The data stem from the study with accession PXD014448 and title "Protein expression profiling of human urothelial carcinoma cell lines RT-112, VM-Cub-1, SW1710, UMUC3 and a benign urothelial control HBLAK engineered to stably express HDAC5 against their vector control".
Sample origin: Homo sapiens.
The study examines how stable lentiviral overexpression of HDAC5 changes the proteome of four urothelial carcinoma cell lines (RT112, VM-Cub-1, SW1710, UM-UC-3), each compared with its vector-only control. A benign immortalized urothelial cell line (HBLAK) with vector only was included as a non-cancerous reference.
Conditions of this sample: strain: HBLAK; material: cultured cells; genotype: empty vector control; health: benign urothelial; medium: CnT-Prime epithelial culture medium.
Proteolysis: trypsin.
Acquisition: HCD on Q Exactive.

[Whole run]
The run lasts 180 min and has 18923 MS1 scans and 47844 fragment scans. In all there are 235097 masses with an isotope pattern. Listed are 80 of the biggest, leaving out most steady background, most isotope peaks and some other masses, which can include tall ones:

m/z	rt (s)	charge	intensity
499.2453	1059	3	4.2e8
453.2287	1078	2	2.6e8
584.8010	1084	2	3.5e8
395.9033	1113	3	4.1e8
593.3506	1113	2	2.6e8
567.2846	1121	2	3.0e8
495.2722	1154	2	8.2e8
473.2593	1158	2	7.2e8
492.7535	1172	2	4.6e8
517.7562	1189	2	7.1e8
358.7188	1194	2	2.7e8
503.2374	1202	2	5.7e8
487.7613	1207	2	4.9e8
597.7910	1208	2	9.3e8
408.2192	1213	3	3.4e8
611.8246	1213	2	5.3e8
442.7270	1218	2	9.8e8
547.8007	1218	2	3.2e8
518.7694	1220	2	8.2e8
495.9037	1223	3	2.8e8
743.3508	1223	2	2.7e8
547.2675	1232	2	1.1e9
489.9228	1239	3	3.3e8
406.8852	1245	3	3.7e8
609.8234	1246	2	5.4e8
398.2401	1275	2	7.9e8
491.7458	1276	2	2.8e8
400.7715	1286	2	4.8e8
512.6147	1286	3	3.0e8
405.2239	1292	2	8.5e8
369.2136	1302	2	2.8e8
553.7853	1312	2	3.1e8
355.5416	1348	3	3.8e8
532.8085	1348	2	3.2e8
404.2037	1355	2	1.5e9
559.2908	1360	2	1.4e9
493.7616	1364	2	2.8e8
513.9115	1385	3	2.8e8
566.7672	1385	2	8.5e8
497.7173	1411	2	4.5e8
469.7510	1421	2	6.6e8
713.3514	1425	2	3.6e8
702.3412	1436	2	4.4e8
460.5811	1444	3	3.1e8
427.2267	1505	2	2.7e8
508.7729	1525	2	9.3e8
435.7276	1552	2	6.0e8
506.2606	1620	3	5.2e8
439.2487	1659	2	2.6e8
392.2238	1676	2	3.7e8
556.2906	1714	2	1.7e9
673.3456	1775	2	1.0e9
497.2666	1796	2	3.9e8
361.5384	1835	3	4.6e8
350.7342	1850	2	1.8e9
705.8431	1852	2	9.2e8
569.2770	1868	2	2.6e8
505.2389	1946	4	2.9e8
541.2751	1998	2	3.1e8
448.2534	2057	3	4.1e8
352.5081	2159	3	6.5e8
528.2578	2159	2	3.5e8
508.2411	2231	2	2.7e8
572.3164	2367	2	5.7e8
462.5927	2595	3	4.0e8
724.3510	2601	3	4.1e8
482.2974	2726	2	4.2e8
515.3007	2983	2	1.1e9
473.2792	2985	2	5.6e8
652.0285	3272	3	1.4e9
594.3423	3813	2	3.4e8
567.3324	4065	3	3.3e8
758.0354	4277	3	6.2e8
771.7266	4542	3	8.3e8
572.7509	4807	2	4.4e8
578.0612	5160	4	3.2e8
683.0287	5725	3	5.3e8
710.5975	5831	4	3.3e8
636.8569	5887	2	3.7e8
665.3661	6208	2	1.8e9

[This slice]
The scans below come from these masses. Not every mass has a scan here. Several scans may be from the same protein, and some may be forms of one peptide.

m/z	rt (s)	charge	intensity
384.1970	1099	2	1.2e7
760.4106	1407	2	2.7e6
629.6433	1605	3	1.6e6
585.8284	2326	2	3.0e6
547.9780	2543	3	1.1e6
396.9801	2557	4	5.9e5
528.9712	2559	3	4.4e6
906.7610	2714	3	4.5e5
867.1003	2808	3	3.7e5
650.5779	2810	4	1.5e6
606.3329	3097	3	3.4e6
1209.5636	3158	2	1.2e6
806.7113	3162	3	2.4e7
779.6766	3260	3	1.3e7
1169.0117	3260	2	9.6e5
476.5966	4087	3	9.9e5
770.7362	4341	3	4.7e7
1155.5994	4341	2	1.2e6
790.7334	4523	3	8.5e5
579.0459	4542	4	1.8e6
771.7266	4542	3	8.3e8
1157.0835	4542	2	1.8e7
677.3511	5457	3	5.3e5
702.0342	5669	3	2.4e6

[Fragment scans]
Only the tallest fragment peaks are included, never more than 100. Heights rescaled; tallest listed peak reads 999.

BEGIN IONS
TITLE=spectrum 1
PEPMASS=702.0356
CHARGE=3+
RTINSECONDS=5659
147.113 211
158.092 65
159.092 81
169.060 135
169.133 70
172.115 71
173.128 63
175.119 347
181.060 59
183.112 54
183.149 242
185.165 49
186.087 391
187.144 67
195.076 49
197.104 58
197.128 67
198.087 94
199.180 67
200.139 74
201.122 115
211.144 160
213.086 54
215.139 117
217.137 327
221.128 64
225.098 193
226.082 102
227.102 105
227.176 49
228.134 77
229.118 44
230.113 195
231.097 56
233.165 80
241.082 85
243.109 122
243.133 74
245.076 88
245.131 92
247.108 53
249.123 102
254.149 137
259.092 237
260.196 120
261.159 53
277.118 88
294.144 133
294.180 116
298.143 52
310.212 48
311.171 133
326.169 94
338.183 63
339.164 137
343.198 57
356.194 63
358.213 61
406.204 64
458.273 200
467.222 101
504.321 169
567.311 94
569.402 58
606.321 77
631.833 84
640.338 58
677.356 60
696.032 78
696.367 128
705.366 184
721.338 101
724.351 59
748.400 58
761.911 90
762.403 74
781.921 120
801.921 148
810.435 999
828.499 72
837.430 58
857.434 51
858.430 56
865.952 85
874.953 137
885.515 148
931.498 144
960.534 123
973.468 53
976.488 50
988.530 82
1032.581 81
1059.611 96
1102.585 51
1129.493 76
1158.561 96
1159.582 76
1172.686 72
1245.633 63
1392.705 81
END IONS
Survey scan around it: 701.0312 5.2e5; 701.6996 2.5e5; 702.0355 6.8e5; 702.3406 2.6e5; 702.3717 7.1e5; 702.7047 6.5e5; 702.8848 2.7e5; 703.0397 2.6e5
Plausible peptides:
  QNLEPLFE[+57.0215]QYINNLRR (confidence 40%)
  none of these (confidence 60%)
What each peak is:
  158.092 y1-NH3
  175.119 y1
  225.098 b2-H2O
  226.082 b2-NH3
  243.109 b2
  338.183 b3-H2O
  339.164 b3-NH3
  356.194 b3
  358.213 int(PLF)
  467.222 b4-H2O
  631.833 y9++
  677.356 b6-H2O
  696.032 prec-H2O+++
  696.367 prec-NH3+++
  705.366 y10++
  761.911 y11++
  801.921 y12-NH3++
  810.435 y12++
  865.952 y13-H2O++
  874.953 y13++
  931.498 y14++
  988.530 y15++
  1245.633 y9-NH3
  1392.705 y10-NH3

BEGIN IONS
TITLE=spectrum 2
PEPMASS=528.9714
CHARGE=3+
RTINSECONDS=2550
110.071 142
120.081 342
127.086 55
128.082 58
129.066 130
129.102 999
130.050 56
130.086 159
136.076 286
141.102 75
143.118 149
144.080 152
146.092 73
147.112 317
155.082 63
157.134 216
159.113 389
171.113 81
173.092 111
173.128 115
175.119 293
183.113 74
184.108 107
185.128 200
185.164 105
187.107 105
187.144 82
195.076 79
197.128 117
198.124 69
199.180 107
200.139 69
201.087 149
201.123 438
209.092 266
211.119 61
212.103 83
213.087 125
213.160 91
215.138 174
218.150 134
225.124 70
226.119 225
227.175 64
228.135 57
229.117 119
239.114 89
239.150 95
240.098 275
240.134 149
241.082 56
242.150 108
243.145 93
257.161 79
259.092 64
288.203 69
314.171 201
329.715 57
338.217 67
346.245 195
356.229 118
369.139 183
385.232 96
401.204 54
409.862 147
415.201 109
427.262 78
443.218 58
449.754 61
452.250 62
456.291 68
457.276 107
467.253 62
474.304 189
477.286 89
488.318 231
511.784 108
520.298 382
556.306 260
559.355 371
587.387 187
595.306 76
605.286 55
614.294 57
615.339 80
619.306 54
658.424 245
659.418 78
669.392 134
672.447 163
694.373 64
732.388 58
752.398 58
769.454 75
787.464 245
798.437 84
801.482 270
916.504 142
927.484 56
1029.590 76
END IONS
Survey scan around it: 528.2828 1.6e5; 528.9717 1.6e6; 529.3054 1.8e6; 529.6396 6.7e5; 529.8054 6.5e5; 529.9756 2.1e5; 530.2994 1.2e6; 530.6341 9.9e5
Plausible peptides:
  NKLAELEEALQKAK (confidence 99%)
What each peak is:
  129.102 y1-H2O
  130.086 y1-NH3
  147.112 y1
  200.139 y2-H2O
  201.123 y2-NH3
  218.150 y2
  226.119 b2-NH3
  243.145 b2
  314.171 int(LAE)
  329.715 y6++
  338.217 b3-H2O
  346.245 y3
  356.229 b3
  385.232 y7-H2O++
  427.262 b4
  449.754 y8-H2O++
  456.291 y4-H2O
  457.276 y4-NH3
  474.304 y4
  556.306 b5
  587.387 y5
  615.339 y11++
  658.424 y6
  669.392 b6
  769.454 y7-H2O
  787.464 y7
  798.437 b7
  916.504 y8
  927.484 b8
  1029.590 y9

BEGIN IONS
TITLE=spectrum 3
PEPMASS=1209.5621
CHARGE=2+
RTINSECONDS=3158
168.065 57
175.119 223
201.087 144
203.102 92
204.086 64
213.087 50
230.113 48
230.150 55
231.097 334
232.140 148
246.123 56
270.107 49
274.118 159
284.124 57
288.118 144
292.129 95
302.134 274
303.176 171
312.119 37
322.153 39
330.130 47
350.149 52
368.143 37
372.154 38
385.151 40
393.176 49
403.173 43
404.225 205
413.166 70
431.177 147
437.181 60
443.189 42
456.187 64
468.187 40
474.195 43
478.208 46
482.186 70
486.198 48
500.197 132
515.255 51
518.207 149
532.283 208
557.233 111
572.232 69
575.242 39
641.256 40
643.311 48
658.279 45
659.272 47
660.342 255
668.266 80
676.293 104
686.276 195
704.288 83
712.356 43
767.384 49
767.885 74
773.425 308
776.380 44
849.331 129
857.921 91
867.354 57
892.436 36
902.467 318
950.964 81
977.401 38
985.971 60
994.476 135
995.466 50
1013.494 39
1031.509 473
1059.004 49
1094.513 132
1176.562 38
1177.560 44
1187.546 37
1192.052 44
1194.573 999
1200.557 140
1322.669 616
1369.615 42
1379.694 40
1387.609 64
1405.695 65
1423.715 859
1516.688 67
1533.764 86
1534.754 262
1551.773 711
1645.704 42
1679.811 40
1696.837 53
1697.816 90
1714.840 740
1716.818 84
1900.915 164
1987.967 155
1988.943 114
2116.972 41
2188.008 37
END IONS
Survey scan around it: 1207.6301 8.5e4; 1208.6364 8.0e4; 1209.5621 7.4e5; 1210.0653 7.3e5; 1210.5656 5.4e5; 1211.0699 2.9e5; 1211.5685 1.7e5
Plausible peptides:
  TEAESWYQTKYEELQQTAGR (confidence 99%)
What each peak is:
  175.119 y1
  201.087 int(EA)
  203.102 a2
  213.087 b2-H2O
  230.113 int(QT)
  230.150 int(TK)
  231.097 b2
  232.140 y2
  246.123 int(SW-CO)
  270.107 int(AES-H2O)
  274.118 int(SW)
  284.124 b3-H2O
  288.118 int(AES)
  292.129 int(YQ)
  302.134 b3
  303.176 y3
  312.119 int(EAE-H2O)
  322.153 int(WY-CO)
  330.130 int(EAE)
  350.149 int(WY)
  393.176 int(YQT)
  404.225 y4
  413.166 b4-H2O
  431.177 b4
  437.181 int(SWY)
  474.195 int(AESW)
  478.208 int(WYQ)
  500.197 b5-H2O
  515.255 y5-NH3
  518.207 b5
  532.283 y5
  643.311 y6-NH3
  660.342 y6
  676.293 a6
  686.276 b6-H2O
  704.288 b6
  712.356 y12++
  767.384 y13-H2O++
  767.885 y13-H2O++ 13C
  773.425 y7
  857.921 y14++
  867.354 b7
  902.467 y8
  950.964 y15++
  977.401 b8-H2O
  985.971 y16-NH3++
  994.476 y16++
  1013.494 y9-H2O
  1031.509 y9
  1059.004 y17++
  1094.513 y18++
  1176.562 y10-H2O
  1177.560 y10-H2O 13C
  1194.573 y10
  1200.557 prec-H2O++
  1322.669 y11
  1369.615 b11-H2O
  1387.609 b11
  1405.695 y12-H2O
  1423.715 y12
  1533.764 y13-H2O
  1534.754 y13-NH3
  1551.773 y13
  1645.704 b13
  1696.837 y14-H2O
  1697.816 y14-NH3
  1714.840 y14
  1900.915 y15
  2116.972 y17
  2188.008 y18

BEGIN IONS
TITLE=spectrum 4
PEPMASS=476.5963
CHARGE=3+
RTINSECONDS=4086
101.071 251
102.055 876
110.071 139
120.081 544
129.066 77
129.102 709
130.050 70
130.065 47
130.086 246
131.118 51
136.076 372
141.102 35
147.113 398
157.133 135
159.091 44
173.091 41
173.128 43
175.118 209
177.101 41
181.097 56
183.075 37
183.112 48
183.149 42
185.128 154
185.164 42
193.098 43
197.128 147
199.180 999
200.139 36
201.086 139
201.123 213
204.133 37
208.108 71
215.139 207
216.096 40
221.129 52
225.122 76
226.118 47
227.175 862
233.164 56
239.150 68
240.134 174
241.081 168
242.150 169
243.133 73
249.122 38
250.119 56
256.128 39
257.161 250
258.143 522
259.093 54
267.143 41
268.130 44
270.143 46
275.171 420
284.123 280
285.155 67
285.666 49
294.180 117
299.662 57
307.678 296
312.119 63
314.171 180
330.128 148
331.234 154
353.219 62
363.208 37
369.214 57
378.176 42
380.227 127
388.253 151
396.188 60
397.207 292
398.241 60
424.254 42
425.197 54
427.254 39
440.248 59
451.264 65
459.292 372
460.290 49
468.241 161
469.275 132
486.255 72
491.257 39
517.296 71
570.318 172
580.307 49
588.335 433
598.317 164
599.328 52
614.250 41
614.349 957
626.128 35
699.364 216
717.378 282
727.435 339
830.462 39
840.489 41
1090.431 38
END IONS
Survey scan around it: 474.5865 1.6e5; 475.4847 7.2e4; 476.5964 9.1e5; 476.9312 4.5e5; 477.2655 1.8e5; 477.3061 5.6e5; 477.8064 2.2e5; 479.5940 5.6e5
Plausible peptides:
  [+42.0106]-NKLAELEEALQK (confidence 90%)
What each peak is:
  101.071 imm(Q)
  102.055 imm(E)
  129.066 a1
  129.102 y1-H2O
  130.086 y1-NH3
  147.113 y1
  257.161 a2
  258.143 y2-NH3
  267.143 b2-H2O
  268.130 b2-NH3
  275.171 y2
  285.155 b2
  285.666 y5-H2O++
  299.662 b5++
  312.119 int(EEA-H2O)
  314.171 int(LAE)
  330.128 int(EEA)
  380.227 b3-H2O
  388.253 y3
  398.241 b3
  427.254 int(LAEL)
  451.264 b4-H2O
  459.292 y4
  469.275 b4
  570.318 y5-H2O
  580.307 b5-H2O
  588.335 y5
  598.317 b5
  699.364 y6-H2O
  717.378 y6
  830.462 y7

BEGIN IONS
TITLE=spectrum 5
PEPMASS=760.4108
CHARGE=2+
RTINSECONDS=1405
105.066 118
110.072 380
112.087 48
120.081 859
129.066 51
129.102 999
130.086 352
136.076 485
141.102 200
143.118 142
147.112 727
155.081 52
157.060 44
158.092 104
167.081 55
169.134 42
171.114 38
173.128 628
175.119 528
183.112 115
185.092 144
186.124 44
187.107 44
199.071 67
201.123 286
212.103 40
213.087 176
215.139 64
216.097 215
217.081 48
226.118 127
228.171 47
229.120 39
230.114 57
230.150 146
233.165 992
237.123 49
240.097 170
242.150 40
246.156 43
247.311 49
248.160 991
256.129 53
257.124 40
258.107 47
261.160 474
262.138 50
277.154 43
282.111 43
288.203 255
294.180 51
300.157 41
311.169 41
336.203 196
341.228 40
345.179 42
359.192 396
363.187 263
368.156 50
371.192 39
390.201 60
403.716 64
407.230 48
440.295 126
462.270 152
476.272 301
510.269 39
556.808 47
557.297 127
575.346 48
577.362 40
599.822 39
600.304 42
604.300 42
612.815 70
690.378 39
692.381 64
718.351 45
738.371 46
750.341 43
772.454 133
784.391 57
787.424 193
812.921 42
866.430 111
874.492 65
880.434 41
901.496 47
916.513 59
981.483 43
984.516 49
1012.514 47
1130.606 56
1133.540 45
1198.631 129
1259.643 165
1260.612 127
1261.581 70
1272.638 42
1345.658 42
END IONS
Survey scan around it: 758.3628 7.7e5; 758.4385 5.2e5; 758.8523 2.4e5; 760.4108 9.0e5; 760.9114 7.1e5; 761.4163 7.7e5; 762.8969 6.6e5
Plausible peptides:
  FLEQQNK[+57.0215]VLDTK (confidence 75%)
  none of these (confidence 25%)
What each peak is:
  120.081 imm(F)
  129.102 y1-H2O
  130.086 y1-NH3
  147.112 y1
  230.150 y2-H2O
  233.165 a2
  248.160 y2
  261.160 b2
  345.179 y3-H2O
  363.187 y3
  371.192 int(LEQ)
  390.201 b3
  476.272 y4
  556.808 y9-H2O++
  557.297 y9-NH3++
  575.346 y5
  874.492 y7
  1130.606 y9
  1259.643 y10
  1272.638 b10

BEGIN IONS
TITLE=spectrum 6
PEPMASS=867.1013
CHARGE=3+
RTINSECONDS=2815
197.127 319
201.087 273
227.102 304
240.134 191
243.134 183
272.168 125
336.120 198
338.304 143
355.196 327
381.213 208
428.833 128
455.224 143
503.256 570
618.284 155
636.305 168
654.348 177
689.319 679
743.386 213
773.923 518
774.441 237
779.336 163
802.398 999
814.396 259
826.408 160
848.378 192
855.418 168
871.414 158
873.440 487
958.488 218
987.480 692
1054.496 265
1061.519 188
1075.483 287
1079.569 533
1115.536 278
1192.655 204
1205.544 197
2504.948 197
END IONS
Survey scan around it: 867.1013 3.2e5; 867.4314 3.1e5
Plausible peptides:
  AEIDNVKKQC[+57.0215]ANLQNAIADAEQR (confidence 90%)
What each peak is:
  201.087 b2
  503.256 y4
  618.284 y5
  689.319 y6
  802.398 y7
  873.440 y8
  987.480 y9
  1115.536 y10

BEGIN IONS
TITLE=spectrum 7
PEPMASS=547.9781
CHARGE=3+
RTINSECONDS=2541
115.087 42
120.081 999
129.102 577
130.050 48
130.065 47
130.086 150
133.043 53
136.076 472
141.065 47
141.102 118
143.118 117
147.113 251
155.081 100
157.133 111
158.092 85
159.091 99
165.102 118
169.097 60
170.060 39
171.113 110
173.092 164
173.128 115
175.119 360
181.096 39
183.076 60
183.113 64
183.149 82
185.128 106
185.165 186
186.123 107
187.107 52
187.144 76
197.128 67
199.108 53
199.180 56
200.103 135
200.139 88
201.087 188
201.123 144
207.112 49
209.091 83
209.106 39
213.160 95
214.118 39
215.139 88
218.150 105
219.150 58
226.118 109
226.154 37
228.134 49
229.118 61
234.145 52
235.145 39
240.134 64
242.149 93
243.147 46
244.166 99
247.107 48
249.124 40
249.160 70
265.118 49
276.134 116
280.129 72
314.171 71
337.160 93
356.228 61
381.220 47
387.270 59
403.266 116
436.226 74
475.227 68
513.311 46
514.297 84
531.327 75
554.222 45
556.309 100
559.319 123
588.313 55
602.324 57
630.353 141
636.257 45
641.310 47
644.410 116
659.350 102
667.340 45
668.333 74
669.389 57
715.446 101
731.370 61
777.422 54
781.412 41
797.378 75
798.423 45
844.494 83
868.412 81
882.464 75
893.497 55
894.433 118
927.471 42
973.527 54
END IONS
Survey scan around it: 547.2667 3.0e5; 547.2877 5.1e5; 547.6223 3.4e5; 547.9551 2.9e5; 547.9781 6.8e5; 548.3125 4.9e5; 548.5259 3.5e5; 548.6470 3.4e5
Relative to scan 2, this peptide measures about 57.02 Da heavier. The peaks in common include scan 2's b2, b3, b5, b6, b7, b8, y1 and y2. Shifted by that mass: scan 2's y3 to 403.266, y4 to 531.327, y5 to 644.410, y6 to 715.446, y7 to 844.494.
Plausible peptides:
  NKLAELEEALQK[+57.0215]AK (confidence 90%)
What each peak is:
  129.102 y1-H2O
  130.086 y1-NH3
  147.113 y1
  200.139 y2-H2O
  201.123 y2-NH3
  218.150 y2
  226.118 b2-NH3
  243.147 b2
  356.228 b3
  403.266 y3
  513.311 y4-H2O
  514.297 y4-NH3
  531.327 y4
  556.309 b5
  644.410 y5
  669.389 b6
  715.446 y6
  781.412 b7-NH3
  798.423 b7
  844.494 y7
  927.471 b8
  973.527 y8

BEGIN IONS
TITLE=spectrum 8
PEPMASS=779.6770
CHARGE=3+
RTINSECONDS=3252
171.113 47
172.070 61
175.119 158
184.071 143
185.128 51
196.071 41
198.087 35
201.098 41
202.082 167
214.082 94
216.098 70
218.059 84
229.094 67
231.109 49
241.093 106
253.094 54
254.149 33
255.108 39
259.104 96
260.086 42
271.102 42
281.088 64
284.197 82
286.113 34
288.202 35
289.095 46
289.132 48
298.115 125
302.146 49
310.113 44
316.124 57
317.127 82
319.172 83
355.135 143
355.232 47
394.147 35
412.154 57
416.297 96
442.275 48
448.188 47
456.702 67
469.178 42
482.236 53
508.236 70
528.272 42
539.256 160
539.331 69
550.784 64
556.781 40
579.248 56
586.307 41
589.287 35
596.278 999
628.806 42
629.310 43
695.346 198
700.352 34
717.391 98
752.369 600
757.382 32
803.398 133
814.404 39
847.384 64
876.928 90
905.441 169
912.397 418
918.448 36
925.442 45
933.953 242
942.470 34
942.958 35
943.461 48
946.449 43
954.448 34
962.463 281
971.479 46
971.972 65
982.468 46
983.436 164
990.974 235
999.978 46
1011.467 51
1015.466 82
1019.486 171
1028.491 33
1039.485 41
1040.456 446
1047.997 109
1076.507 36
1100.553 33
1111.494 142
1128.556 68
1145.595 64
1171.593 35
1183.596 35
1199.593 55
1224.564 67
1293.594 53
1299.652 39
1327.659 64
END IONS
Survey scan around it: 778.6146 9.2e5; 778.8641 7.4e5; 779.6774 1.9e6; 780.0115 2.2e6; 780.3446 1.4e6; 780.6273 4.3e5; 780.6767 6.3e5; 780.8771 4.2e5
Plausible peptides:
  SGGGGGGGFGRVS[+79.9663]LAGAC[+57.0215]GVGGYGSR (confidence 99%)
What each peak is:
  172.070 int(GGG)
  175.119 y1
  184.071 b3-H2O
  185.128 int(LA)
  202.082 b3
  218.059 int(C[+57.0215]G)
  229.094 int(GGGG)
  231.109 a4
  241.093 b4-H2O
  253.094 int(S[+79.9663]L-CO)
  259.104 b4
  281.088 int(S[+79.9663]L)
  289.095 int(GAC[+57.0215])
  298.115 b5-H2O
  302.146 y3-NH3
  316.124 b5
  317.127 int(C[+57.0215]GV)
  319.172 y3
  355.135 b6-H2O
  412.154 b7-H2O
  448.188 y9-NH3++
  456.702 y9++
  469.178 b8-H2O
  482.236 y4
  508.236 b13-H3PO4++
  539.256 y5
  579.248 y6-NH3
  596.278 y6
  628.806 b16-H3PO4++
  629.310 b16-H3PO4++ 13C
  695.346 y7
  752.369 y8
  803.398 y17-H3PO4++
  847.384 b11
  876.928 y18-H3PO4++
  905.441 y19-H3PO4++
  912.397 y9
  918.448 a12
  933.953 y20-H3PO4++
  946.449 b12
  962.463 y21-H3PO4++
  983.436 y10
  990.974 y22-H3PO4++
  1015.466 b13-H3PO4
  1019.486 y23-H3PO4++
  1040.456 y11
  1047.997 y24-H3PO4++
  1076.507 y25-H3PO4++
  1111.494 y12
  1128.556 b14-H3PO4
  1199.593 b15-H3PO4
  1293.594 y14-H3PO4
  1327.659 b17-H3PO4

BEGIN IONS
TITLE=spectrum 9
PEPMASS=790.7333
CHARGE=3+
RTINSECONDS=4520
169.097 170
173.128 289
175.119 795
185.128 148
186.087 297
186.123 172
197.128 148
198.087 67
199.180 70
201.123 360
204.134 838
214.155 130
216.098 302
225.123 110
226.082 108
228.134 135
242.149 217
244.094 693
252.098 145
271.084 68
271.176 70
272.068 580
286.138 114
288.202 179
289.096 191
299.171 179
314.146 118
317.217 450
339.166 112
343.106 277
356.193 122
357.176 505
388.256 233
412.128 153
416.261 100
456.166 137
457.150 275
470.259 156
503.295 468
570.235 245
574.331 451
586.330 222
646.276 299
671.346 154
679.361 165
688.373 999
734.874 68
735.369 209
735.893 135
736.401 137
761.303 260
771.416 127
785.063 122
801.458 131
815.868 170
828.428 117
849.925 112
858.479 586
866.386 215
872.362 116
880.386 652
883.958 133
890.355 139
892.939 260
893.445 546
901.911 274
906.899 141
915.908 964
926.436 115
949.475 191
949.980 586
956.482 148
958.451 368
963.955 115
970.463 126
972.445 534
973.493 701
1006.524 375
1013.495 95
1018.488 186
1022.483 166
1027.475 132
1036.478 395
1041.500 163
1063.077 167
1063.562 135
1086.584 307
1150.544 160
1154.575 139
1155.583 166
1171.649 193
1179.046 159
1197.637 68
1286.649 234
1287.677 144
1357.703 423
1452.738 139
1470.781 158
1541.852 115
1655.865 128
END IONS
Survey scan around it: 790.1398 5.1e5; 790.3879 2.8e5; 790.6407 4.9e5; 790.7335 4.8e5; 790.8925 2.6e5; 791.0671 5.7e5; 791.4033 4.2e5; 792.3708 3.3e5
Plausible peptides: no confident match

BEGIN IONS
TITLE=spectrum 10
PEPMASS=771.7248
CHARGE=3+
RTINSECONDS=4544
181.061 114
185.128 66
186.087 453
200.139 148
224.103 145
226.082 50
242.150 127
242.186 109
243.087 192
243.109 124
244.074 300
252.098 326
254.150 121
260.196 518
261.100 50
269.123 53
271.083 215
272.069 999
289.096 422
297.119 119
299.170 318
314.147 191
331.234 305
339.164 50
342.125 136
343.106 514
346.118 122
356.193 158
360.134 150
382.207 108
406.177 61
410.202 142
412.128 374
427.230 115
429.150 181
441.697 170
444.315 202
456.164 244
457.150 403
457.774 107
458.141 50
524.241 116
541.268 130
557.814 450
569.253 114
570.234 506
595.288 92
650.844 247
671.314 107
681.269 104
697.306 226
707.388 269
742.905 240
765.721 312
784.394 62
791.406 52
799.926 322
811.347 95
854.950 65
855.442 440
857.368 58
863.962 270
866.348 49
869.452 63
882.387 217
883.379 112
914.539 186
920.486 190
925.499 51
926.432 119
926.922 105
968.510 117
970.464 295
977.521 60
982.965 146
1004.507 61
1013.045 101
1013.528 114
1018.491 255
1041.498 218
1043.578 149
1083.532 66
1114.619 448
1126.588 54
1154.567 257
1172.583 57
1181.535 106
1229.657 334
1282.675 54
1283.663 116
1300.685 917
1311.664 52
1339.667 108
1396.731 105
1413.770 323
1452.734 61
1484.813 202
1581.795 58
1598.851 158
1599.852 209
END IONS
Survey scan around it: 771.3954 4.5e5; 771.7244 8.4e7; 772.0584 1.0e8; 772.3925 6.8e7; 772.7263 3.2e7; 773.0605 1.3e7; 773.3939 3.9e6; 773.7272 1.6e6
Plausible peptides:
  QC[+57.0215]ANLQNAIADAEQRGELALK (confidence 99%)
What each peak is:
  185.128 int(AI)
  186.087 int(AN)
  242.150 int(LQ)
  242.186 y2-H2O
  243.109 int(QN)
  260.196 y2
  261.100 a2
  271.083 b2-H2O
  272.069 b2-NH3
  289.096 b2
  299.170 int(ANL)
  314.147 int(QNA)
  331.234 y3
  342.125 b3-H2O
  343.106 b3-NH3
  346.118 int(C[+57.0215]AN)
  356.193 int(NLQ)
  360.134 b3
  427.230 int(ANLQ)
  444.315 y4
  456.164 b4-H2O
  457.150 b4-NH3
  457.774 y8++
  557.814 y10++
  569.253 b5-H2O
  570.234 b5-NH3
  650.844 y12++
  697.306 b6-H2O
  707.388 y13++
  742.905 y14++
  765.721 prec-H2O+++
  791.406 y15-NH3++
  799.926 y15++
  811.347 b7-H2O
  854.950 y16-H2O++
  855.442 y16-NH3++
  863.962 y16++
  882.387 b8-H2O
  883.379 b8-NH3
  914.539 y8
  926.432 b17-H2O++
  926.922 b17-NH3++
  968.510 y18-H2O++
  977.521 y18++
  982.965 b18-H2O++
  1013.045 y19++
  1018.491 b19-H2O++
  1043.578 y9
  1114.619 y10
  1181.535 b11-H2O
  1229.657 y11
  1282.675 y12-H2O
  1283.663 y12-NH3
  1300.685 y12
  1396.731 y13-NH3
  1413.770 y13
  1484.813 y14
  1598.851 y15
  1599.852 y15 13C

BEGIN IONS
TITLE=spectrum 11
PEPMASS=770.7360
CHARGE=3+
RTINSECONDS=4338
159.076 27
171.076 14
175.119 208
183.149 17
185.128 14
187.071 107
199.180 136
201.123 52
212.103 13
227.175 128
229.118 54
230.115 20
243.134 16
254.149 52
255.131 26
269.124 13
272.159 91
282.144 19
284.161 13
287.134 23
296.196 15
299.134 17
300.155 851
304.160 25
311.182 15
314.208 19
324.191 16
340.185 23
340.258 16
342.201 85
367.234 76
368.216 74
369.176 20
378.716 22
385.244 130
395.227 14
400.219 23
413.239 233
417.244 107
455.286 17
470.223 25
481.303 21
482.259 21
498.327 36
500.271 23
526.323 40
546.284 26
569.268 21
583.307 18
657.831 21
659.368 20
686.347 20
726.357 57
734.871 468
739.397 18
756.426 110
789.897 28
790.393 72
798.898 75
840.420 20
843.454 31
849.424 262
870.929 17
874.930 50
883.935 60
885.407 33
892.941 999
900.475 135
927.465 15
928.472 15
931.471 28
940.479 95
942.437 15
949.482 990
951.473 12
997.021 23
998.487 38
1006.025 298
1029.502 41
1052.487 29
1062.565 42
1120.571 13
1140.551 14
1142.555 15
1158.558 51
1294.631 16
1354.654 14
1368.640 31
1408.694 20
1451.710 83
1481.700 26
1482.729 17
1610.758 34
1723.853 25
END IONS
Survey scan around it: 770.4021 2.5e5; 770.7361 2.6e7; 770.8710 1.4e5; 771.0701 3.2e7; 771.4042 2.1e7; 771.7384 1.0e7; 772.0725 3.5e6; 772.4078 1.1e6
Plausible peptides:
  ADLLLSTQPGREEGSPLELER (confidence 99%)
What each peak is:
  159.076 a2
  175.119 y1
  187.071 b2
  199.180 int(LL-CO)
  201.123 int(LS)
  212.103 int(TQ-H2O)
  227.175 int(LL)
  229.118 int(DL)
  230.115 int(TQ)
  243.134 int(LE)
  272.159 a3
  282.144 b3-H2O
  287.134 y2-NH3
  296.196 int(LLS-H2O)
  300.155 b3
  304.160 y2
  311.182 int(PGR)
  314.208 int(LLS)
  340.185 int(PLE)
  340.258 int(LLL)
  342.201 int(DLL)
  378.716 y6++
  385.244 a4
  395.227 b4-H2O
  400.219 y3-NH3
  413.239 b4
  417.244 y3
  455.286 int(DLLL)
  498.327 a5
  526.323 b5
  546.284 y4
  569.268 int(PGREE)
  657.831 y11++
  659.368 y5
  686.347 y12++
  726.357 y13-NH3++
  734.871 y13++
  739.397 y6-NH3
  756.426 y6
  789.897 y14-H2O++
  790.393 y14-NH3++
  798.898 y14++
  840.420 y15-H2O++
  843.454 y7
  849.424 y15++
  883.935 y16-H2O++
  892.941 y16++
  900.475 y8
  940.479 y17-H2O++
  949.482 y17++
  997.021 y18-H2O++
  1006.025 y18++
  1062.565 y19++
  1140.551 y10-H2O
  1158.558 y10
  1354.654 y12-NH3
  1451.710 y13-NH3

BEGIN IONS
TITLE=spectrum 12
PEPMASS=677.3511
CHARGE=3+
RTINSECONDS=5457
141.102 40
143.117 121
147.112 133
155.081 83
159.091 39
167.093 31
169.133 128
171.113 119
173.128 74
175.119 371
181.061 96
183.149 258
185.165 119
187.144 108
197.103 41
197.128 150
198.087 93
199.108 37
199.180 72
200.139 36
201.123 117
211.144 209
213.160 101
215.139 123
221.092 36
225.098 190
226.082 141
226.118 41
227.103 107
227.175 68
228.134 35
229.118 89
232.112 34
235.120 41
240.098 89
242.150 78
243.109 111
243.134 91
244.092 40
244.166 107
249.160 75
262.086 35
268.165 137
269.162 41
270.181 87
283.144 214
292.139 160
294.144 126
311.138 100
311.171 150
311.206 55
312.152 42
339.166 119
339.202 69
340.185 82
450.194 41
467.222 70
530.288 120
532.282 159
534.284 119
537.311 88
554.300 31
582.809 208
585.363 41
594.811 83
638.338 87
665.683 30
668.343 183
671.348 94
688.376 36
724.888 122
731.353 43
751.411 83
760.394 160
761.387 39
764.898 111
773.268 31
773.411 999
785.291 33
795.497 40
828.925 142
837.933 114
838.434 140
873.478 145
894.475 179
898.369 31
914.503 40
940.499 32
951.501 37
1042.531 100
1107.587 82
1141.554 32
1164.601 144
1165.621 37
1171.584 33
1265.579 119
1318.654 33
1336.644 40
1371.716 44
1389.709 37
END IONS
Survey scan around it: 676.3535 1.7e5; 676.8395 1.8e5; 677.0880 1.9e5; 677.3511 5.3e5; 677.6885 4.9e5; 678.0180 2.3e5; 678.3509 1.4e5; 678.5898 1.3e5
Plausible peptides:
  QNLEPLFEQYIN[-17.0265]NLRR (confidence 35%)
  QNLEPLFEQYINN[-17.0265]LRR (confidence 35%)
  none of these (confidence 30%)
What each peak is, taking the likeliest candidate:
  175.119 y1
  225.098 b2-H2O
  226.082 b2-NH3
  243.109 b2
  339.166 b3-NH3
  340.185 int(LEP)
  467.222 b4-H2O
  530.288 y8++
  594.811 y9++
  638.338 y5-NH3
  668.343 y10++
  671.348 prec-H2O+++
  724.888 y11++
  764.898 y12-NH3++
  773.411 y12++
  828.925 y13-H2O++
  837.933 y13++
  838.434 y13++ 13C
  894.475 y14++
  951.501 y15++
  1171.584 y9-NH3
  1318.654 y10-NH3

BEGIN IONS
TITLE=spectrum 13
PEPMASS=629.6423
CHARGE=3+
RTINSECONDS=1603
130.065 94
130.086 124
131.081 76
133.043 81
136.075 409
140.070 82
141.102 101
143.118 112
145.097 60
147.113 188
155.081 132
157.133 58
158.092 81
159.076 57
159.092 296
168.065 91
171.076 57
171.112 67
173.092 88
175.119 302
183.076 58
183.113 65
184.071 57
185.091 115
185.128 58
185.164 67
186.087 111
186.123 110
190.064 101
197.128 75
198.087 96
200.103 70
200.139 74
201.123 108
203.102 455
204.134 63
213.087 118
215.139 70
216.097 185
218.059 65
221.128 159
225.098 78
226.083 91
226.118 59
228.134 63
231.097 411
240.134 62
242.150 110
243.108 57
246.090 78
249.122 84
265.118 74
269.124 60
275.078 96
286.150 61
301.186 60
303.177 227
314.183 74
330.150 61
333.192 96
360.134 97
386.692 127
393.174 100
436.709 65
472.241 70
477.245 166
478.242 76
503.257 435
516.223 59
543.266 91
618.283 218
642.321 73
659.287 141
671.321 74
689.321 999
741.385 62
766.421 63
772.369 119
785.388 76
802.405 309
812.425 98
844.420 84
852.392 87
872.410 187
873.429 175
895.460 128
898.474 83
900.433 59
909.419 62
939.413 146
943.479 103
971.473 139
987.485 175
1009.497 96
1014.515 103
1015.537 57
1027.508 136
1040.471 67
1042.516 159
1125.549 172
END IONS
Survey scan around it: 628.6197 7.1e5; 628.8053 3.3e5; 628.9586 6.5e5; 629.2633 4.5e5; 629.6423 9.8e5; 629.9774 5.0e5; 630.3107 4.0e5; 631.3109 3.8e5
Against scan 6, the neutral mass is about 712.38 Da lighter. Shared peaks include scan 6's y4, y5, y6, y7 and y9.
Plausible peptides:
  [+57.0215]-KQC[+57.0215]ANLQNAIADAEQR (confidence 75%)
  K[+57.0215]QC[+57.0215]ANLQNAIADAEQR (confidence 15%)
What each peak is, taking the likeliest candidate:
  133.043 imm(C(cam))
  158.092 y1-NH3
  175.119 y1
  186.123 b1
  286.150 y2-NH3
  303.177 y2
  314.183 b2
  330.150 b5++
  360.134 int(QC[+57.0215]A)
  386.692 b6++
  503.257 y4
  543.266 b9++
  618.283 y5
  659.287 b5
  689.321 y6
  772.369 b6
  802.405 y7
  900.433 b7
  987.485 y9

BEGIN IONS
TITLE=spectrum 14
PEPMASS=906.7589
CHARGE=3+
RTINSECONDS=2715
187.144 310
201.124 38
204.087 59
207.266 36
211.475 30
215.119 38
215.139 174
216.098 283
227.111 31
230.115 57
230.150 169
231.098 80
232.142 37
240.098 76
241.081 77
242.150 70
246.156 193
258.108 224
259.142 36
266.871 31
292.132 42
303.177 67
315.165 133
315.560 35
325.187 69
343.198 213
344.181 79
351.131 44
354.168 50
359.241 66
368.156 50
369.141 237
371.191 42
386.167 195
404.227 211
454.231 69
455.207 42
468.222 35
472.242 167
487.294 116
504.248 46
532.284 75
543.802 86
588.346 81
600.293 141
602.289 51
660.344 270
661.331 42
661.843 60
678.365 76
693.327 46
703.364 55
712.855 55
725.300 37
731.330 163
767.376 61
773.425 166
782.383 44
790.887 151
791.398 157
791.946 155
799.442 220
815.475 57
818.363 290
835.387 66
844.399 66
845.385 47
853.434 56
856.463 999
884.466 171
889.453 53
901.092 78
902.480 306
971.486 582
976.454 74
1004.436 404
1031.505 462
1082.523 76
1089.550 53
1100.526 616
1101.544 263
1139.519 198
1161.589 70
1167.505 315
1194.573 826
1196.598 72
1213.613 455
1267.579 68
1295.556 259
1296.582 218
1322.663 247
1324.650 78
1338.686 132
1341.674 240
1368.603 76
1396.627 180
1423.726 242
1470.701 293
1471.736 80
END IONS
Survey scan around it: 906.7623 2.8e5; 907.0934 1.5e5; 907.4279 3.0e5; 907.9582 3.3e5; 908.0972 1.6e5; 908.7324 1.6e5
Plausible peptides:
  [+57.0215]-SRTEAESWYQTKYEELQQTAGR (confidence 20%)
  SRTE[+57.0215]AESWYQTKYEELQQTAGR (confidence 15%)
  none of these (confidence 65%)
What each peak is, taking the likeliest candidate:
  230.115 int(TAG)
  232.142 y2
  303.177 y3
  371.191 int(ELQ)
  404.227 y4
  532.284 y5
  602.289 b5
  660.344 y6
  661.843 y11++
  703.364 y12-H2O++
  731.330 b6
  767.376 y13-H2O++
  773.425 y7
  818.363 b7
  835.387 b13-H2O++
  844.399 b13++
  884.466 y8-H2O
  901.092 prec-NH3+++
  902.480 y8
  1004.436 b8
  1031.505 y9
  1167.505 b9
  1194.573 y10
  1295.556 b10
  1322.663 y11
  1396.627 b11
  1423.726 y12

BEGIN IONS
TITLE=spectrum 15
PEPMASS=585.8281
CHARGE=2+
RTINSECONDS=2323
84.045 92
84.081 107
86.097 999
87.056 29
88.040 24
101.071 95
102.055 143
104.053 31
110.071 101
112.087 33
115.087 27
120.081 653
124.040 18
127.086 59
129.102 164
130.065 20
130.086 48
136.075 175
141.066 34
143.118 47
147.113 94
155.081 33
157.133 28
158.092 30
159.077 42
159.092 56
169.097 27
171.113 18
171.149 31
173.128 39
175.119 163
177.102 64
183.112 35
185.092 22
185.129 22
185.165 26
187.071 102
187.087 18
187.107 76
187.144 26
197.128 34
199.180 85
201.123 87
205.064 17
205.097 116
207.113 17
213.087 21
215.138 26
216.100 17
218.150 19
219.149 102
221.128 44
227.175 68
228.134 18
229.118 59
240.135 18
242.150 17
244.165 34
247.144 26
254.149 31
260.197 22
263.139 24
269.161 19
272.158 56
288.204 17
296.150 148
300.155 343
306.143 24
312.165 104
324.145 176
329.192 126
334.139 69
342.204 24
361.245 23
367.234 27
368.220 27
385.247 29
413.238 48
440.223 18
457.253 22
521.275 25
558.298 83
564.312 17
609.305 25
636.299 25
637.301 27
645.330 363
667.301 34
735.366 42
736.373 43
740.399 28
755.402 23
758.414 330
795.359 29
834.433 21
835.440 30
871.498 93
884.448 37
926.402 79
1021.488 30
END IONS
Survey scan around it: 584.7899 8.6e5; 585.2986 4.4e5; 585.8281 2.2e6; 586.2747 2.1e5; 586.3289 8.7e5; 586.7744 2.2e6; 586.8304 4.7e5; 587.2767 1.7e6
Relative to scan 11, this peptide measures about 1139.54 Da lighter. Shared peaks include that scan's b2, b3, b4 and y1.
Plausible peptides:
  ADLLLSTQPGR (confidence 99%)
What each peak is:
  84.045 imm(Q-NH3)
  86.097 imm(L/I)
  88.040 imm(D)
  101.071 imm(Q)
  112.087 imm(R-NH3)
  158.092 y1-NH3
  159.077 a2
  175.119 y1
  187.071 b2
  272.158 a3
  300.155 b3
  312.165 y3-NH3
  329.192 y3
  342.204 int(DLL)
  385.247 a4
  413.238 b4
  440.223 y4-NH3
  457.253 y4
  558.298 y5
  645.330 y6
  740.399 y7-H2O
  758.414 y7
  871.498 y8

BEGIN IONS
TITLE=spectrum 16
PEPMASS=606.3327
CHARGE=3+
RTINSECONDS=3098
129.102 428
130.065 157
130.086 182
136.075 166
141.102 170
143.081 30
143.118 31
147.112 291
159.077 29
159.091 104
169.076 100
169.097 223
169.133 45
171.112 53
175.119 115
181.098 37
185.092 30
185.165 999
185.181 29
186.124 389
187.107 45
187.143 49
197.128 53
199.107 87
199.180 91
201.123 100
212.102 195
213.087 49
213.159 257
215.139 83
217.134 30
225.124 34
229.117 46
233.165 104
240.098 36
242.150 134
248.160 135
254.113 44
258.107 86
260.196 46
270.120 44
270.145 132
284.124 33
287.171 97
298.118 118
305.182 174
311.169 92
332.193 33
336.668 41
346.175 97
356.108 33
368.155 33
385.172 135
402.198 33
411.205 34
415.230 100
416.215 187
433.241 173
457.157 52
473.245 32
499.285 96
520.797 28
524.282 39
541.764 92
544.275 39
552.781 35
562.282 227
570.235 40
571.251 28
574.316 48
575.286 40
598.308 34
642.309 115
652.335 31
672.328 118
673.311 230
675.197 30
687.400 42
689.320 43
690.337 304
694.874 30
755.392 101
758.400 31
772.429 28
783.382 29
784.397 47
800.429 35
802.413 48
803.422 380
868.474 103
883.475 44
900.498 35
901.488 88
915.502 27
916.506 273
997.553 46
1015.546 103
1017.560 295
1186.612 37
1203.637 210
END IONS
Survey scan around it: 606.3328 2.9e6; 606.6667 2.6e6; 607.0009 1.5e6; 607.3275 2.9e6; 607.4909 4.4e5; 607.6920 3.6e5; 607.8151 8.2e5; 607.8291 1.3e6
Plausible peptides:
  VLDTK[+57.0215]WTLLQEQGTK (confidence 60%)
  [+57.0215]-VLDTKWTLLQEQGTK (confidence 25%)
  none of these (confidence 15%)
What each peak is, taking the likeliest candidate:
  129.102 y1-H2O
  130.086 y1-NH3
  147.112 y1
  159.077 int(GT)
  159.091 imm(W)
  185.165 a2
  187.143 int(TL-CO)
  197.128 int(TL-H2O)
  201.123 int(LD-CO)
  213.159 b2
  215.139 int(TL)
  229.117 int(LD)
  240.098 int(QE-H2O)
  242.150 int(LQ)
  248.160 y2
  258.107 int(QE)
  287.171 y3-H2O
  305.182 y3
  336.668 y6-H2O++
  402.198 int(DTK[+57.0215])
  415.230 y4-H2O
  416.215 y4-NH3
  433.241 y4
  544.275 y5-H2O
  562.282 y5
  672.328 y6-H2O
  673.311 y6-NH3
  690.337 y6
  694.874 y11++
  772.429 a6
  800.429 b6
  803.422 y7
  883.475 b7-H2O
  901.488 b7
  916.506 y8
  1017.560 y9
  1186.612 y10-NH3
  1203.637 y10

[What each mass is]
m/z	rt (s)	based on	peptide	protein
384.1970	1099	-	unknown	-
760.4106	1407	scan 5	FLEQQNK[+57.0215]VLDTK (uncertain)	KRT5 (or a close relative), a contaminant, if the peptide is right
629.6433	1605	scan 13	[+57.0215]-KQC[+57.0215]ANLQNAIADAEQR (site uncertain)	KRT5 (or a close relative), a contaminant
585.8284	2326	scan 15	ADLLLSTQPGR	SLC3A2
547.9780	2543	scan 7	NKLAELEEALQK[+57.0215]AK	KRT5 (or a close relative), a contaminant
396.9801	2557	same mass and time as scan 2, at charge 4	NKLAELEEALQKAK	KRT5 (or a close relative), a contaminant
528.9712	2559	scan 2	NKLAELEEALQKAK	KRT5 (or a close relative), a contaminant
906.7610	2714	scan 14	[+57.0215]-SRTEAESWYQTKYEELQQTAGR (only a guess)	KRT5 (or a close relative), a contaminant, if the peptide is right
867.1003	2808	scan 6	AEIDNVKKQC[+57.0215]ANLQNAIADAEQR	KRT5 (or a close relative), a contaminant
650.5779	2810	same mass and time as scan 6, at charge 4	AEIDNVKKQC[+57.0215]ANLQNAIADAEQR	KRT5 (or a close relative), a contaminant
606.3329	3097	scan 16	VLDTK[+57.0215]WTLLQEQGTK (site uncertain)	KRT5 (or a close relative), a contaminant
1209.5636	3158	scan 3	TEAESWYQTKYEELQQTAGR	KRT5 (or a close relative), a contaminant
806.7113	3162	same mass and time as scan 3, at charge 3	TEAESWYQTKYEELQQTAGR	KRT5 (or a close relative), a contaminant
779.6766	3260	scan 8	SGGGGGGGFGRVS[+79.9663]LAGAC[+57.0215]GVGGYGSR	KRT5 (or a close relative), a contaminant
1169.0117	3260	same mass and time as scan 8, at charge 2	SGGGGGGGFGRVS[+79.9663]LAGAC[+57.0215]GVGGYGSR	KRT5 (or a close relative), a contaminant
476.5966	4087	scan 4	[+42.0106]-NKLAELEEALQK	KRT5 (or a close relative), a contaminant
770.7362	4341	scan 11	ADLLLSTQPGREEGSPLELER	SLC3A2
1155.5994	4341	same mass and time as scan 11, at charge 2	ADLLLSTQPGREEGSPLELER	SLC3A2
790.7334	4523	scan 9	unknown	-
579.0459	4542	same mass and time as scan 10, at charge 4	QC[+57.0215]ANLQNAIADAEQRGELALK	KRT5 (or a close relative), a contaminant
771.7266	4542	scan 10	QC[+57.0215]ANLQNAIADAEQRGELALK	KRT5 (or a close relative), a contaminant
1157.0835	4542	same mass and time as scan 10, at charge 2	QC[+57.0215]ANLQNAIADAEQRGELALK	KRT5 (or a close relative), a contaminant
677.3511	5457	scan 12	QNLEPLFEQYIN[-17.0265]NLRR (only a guess)	KRT5 (or a close relative), a contaminant, if the peptide is right
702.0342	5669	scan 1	QNLEPLFE[+57.0215]QYINNLRR (only a guess)	KRT5 (or a close relative), a contaminant, if the peptide is right

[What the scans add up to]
- Scans 2, 3, 4, 6, 7, 8, 10, 13 and 16: 8 peptides of Keratin, type II cytoskeletal 5 (KRT5, P13647), a common contaminant. These scans cover residues 38-63, 195-209, 355-374, 398-426 and 430-443 of its 590 residues. 1 of the peptides could also come from a close relative. Scans 1, 5, 12 and 14 may belong here too.
- Scans 11 and 15: 2 peptides of Amino acid transporter heavy chain SLC3A2 (SLC3A2, P08195). These scans cover residues 593-613 of its 630 residues.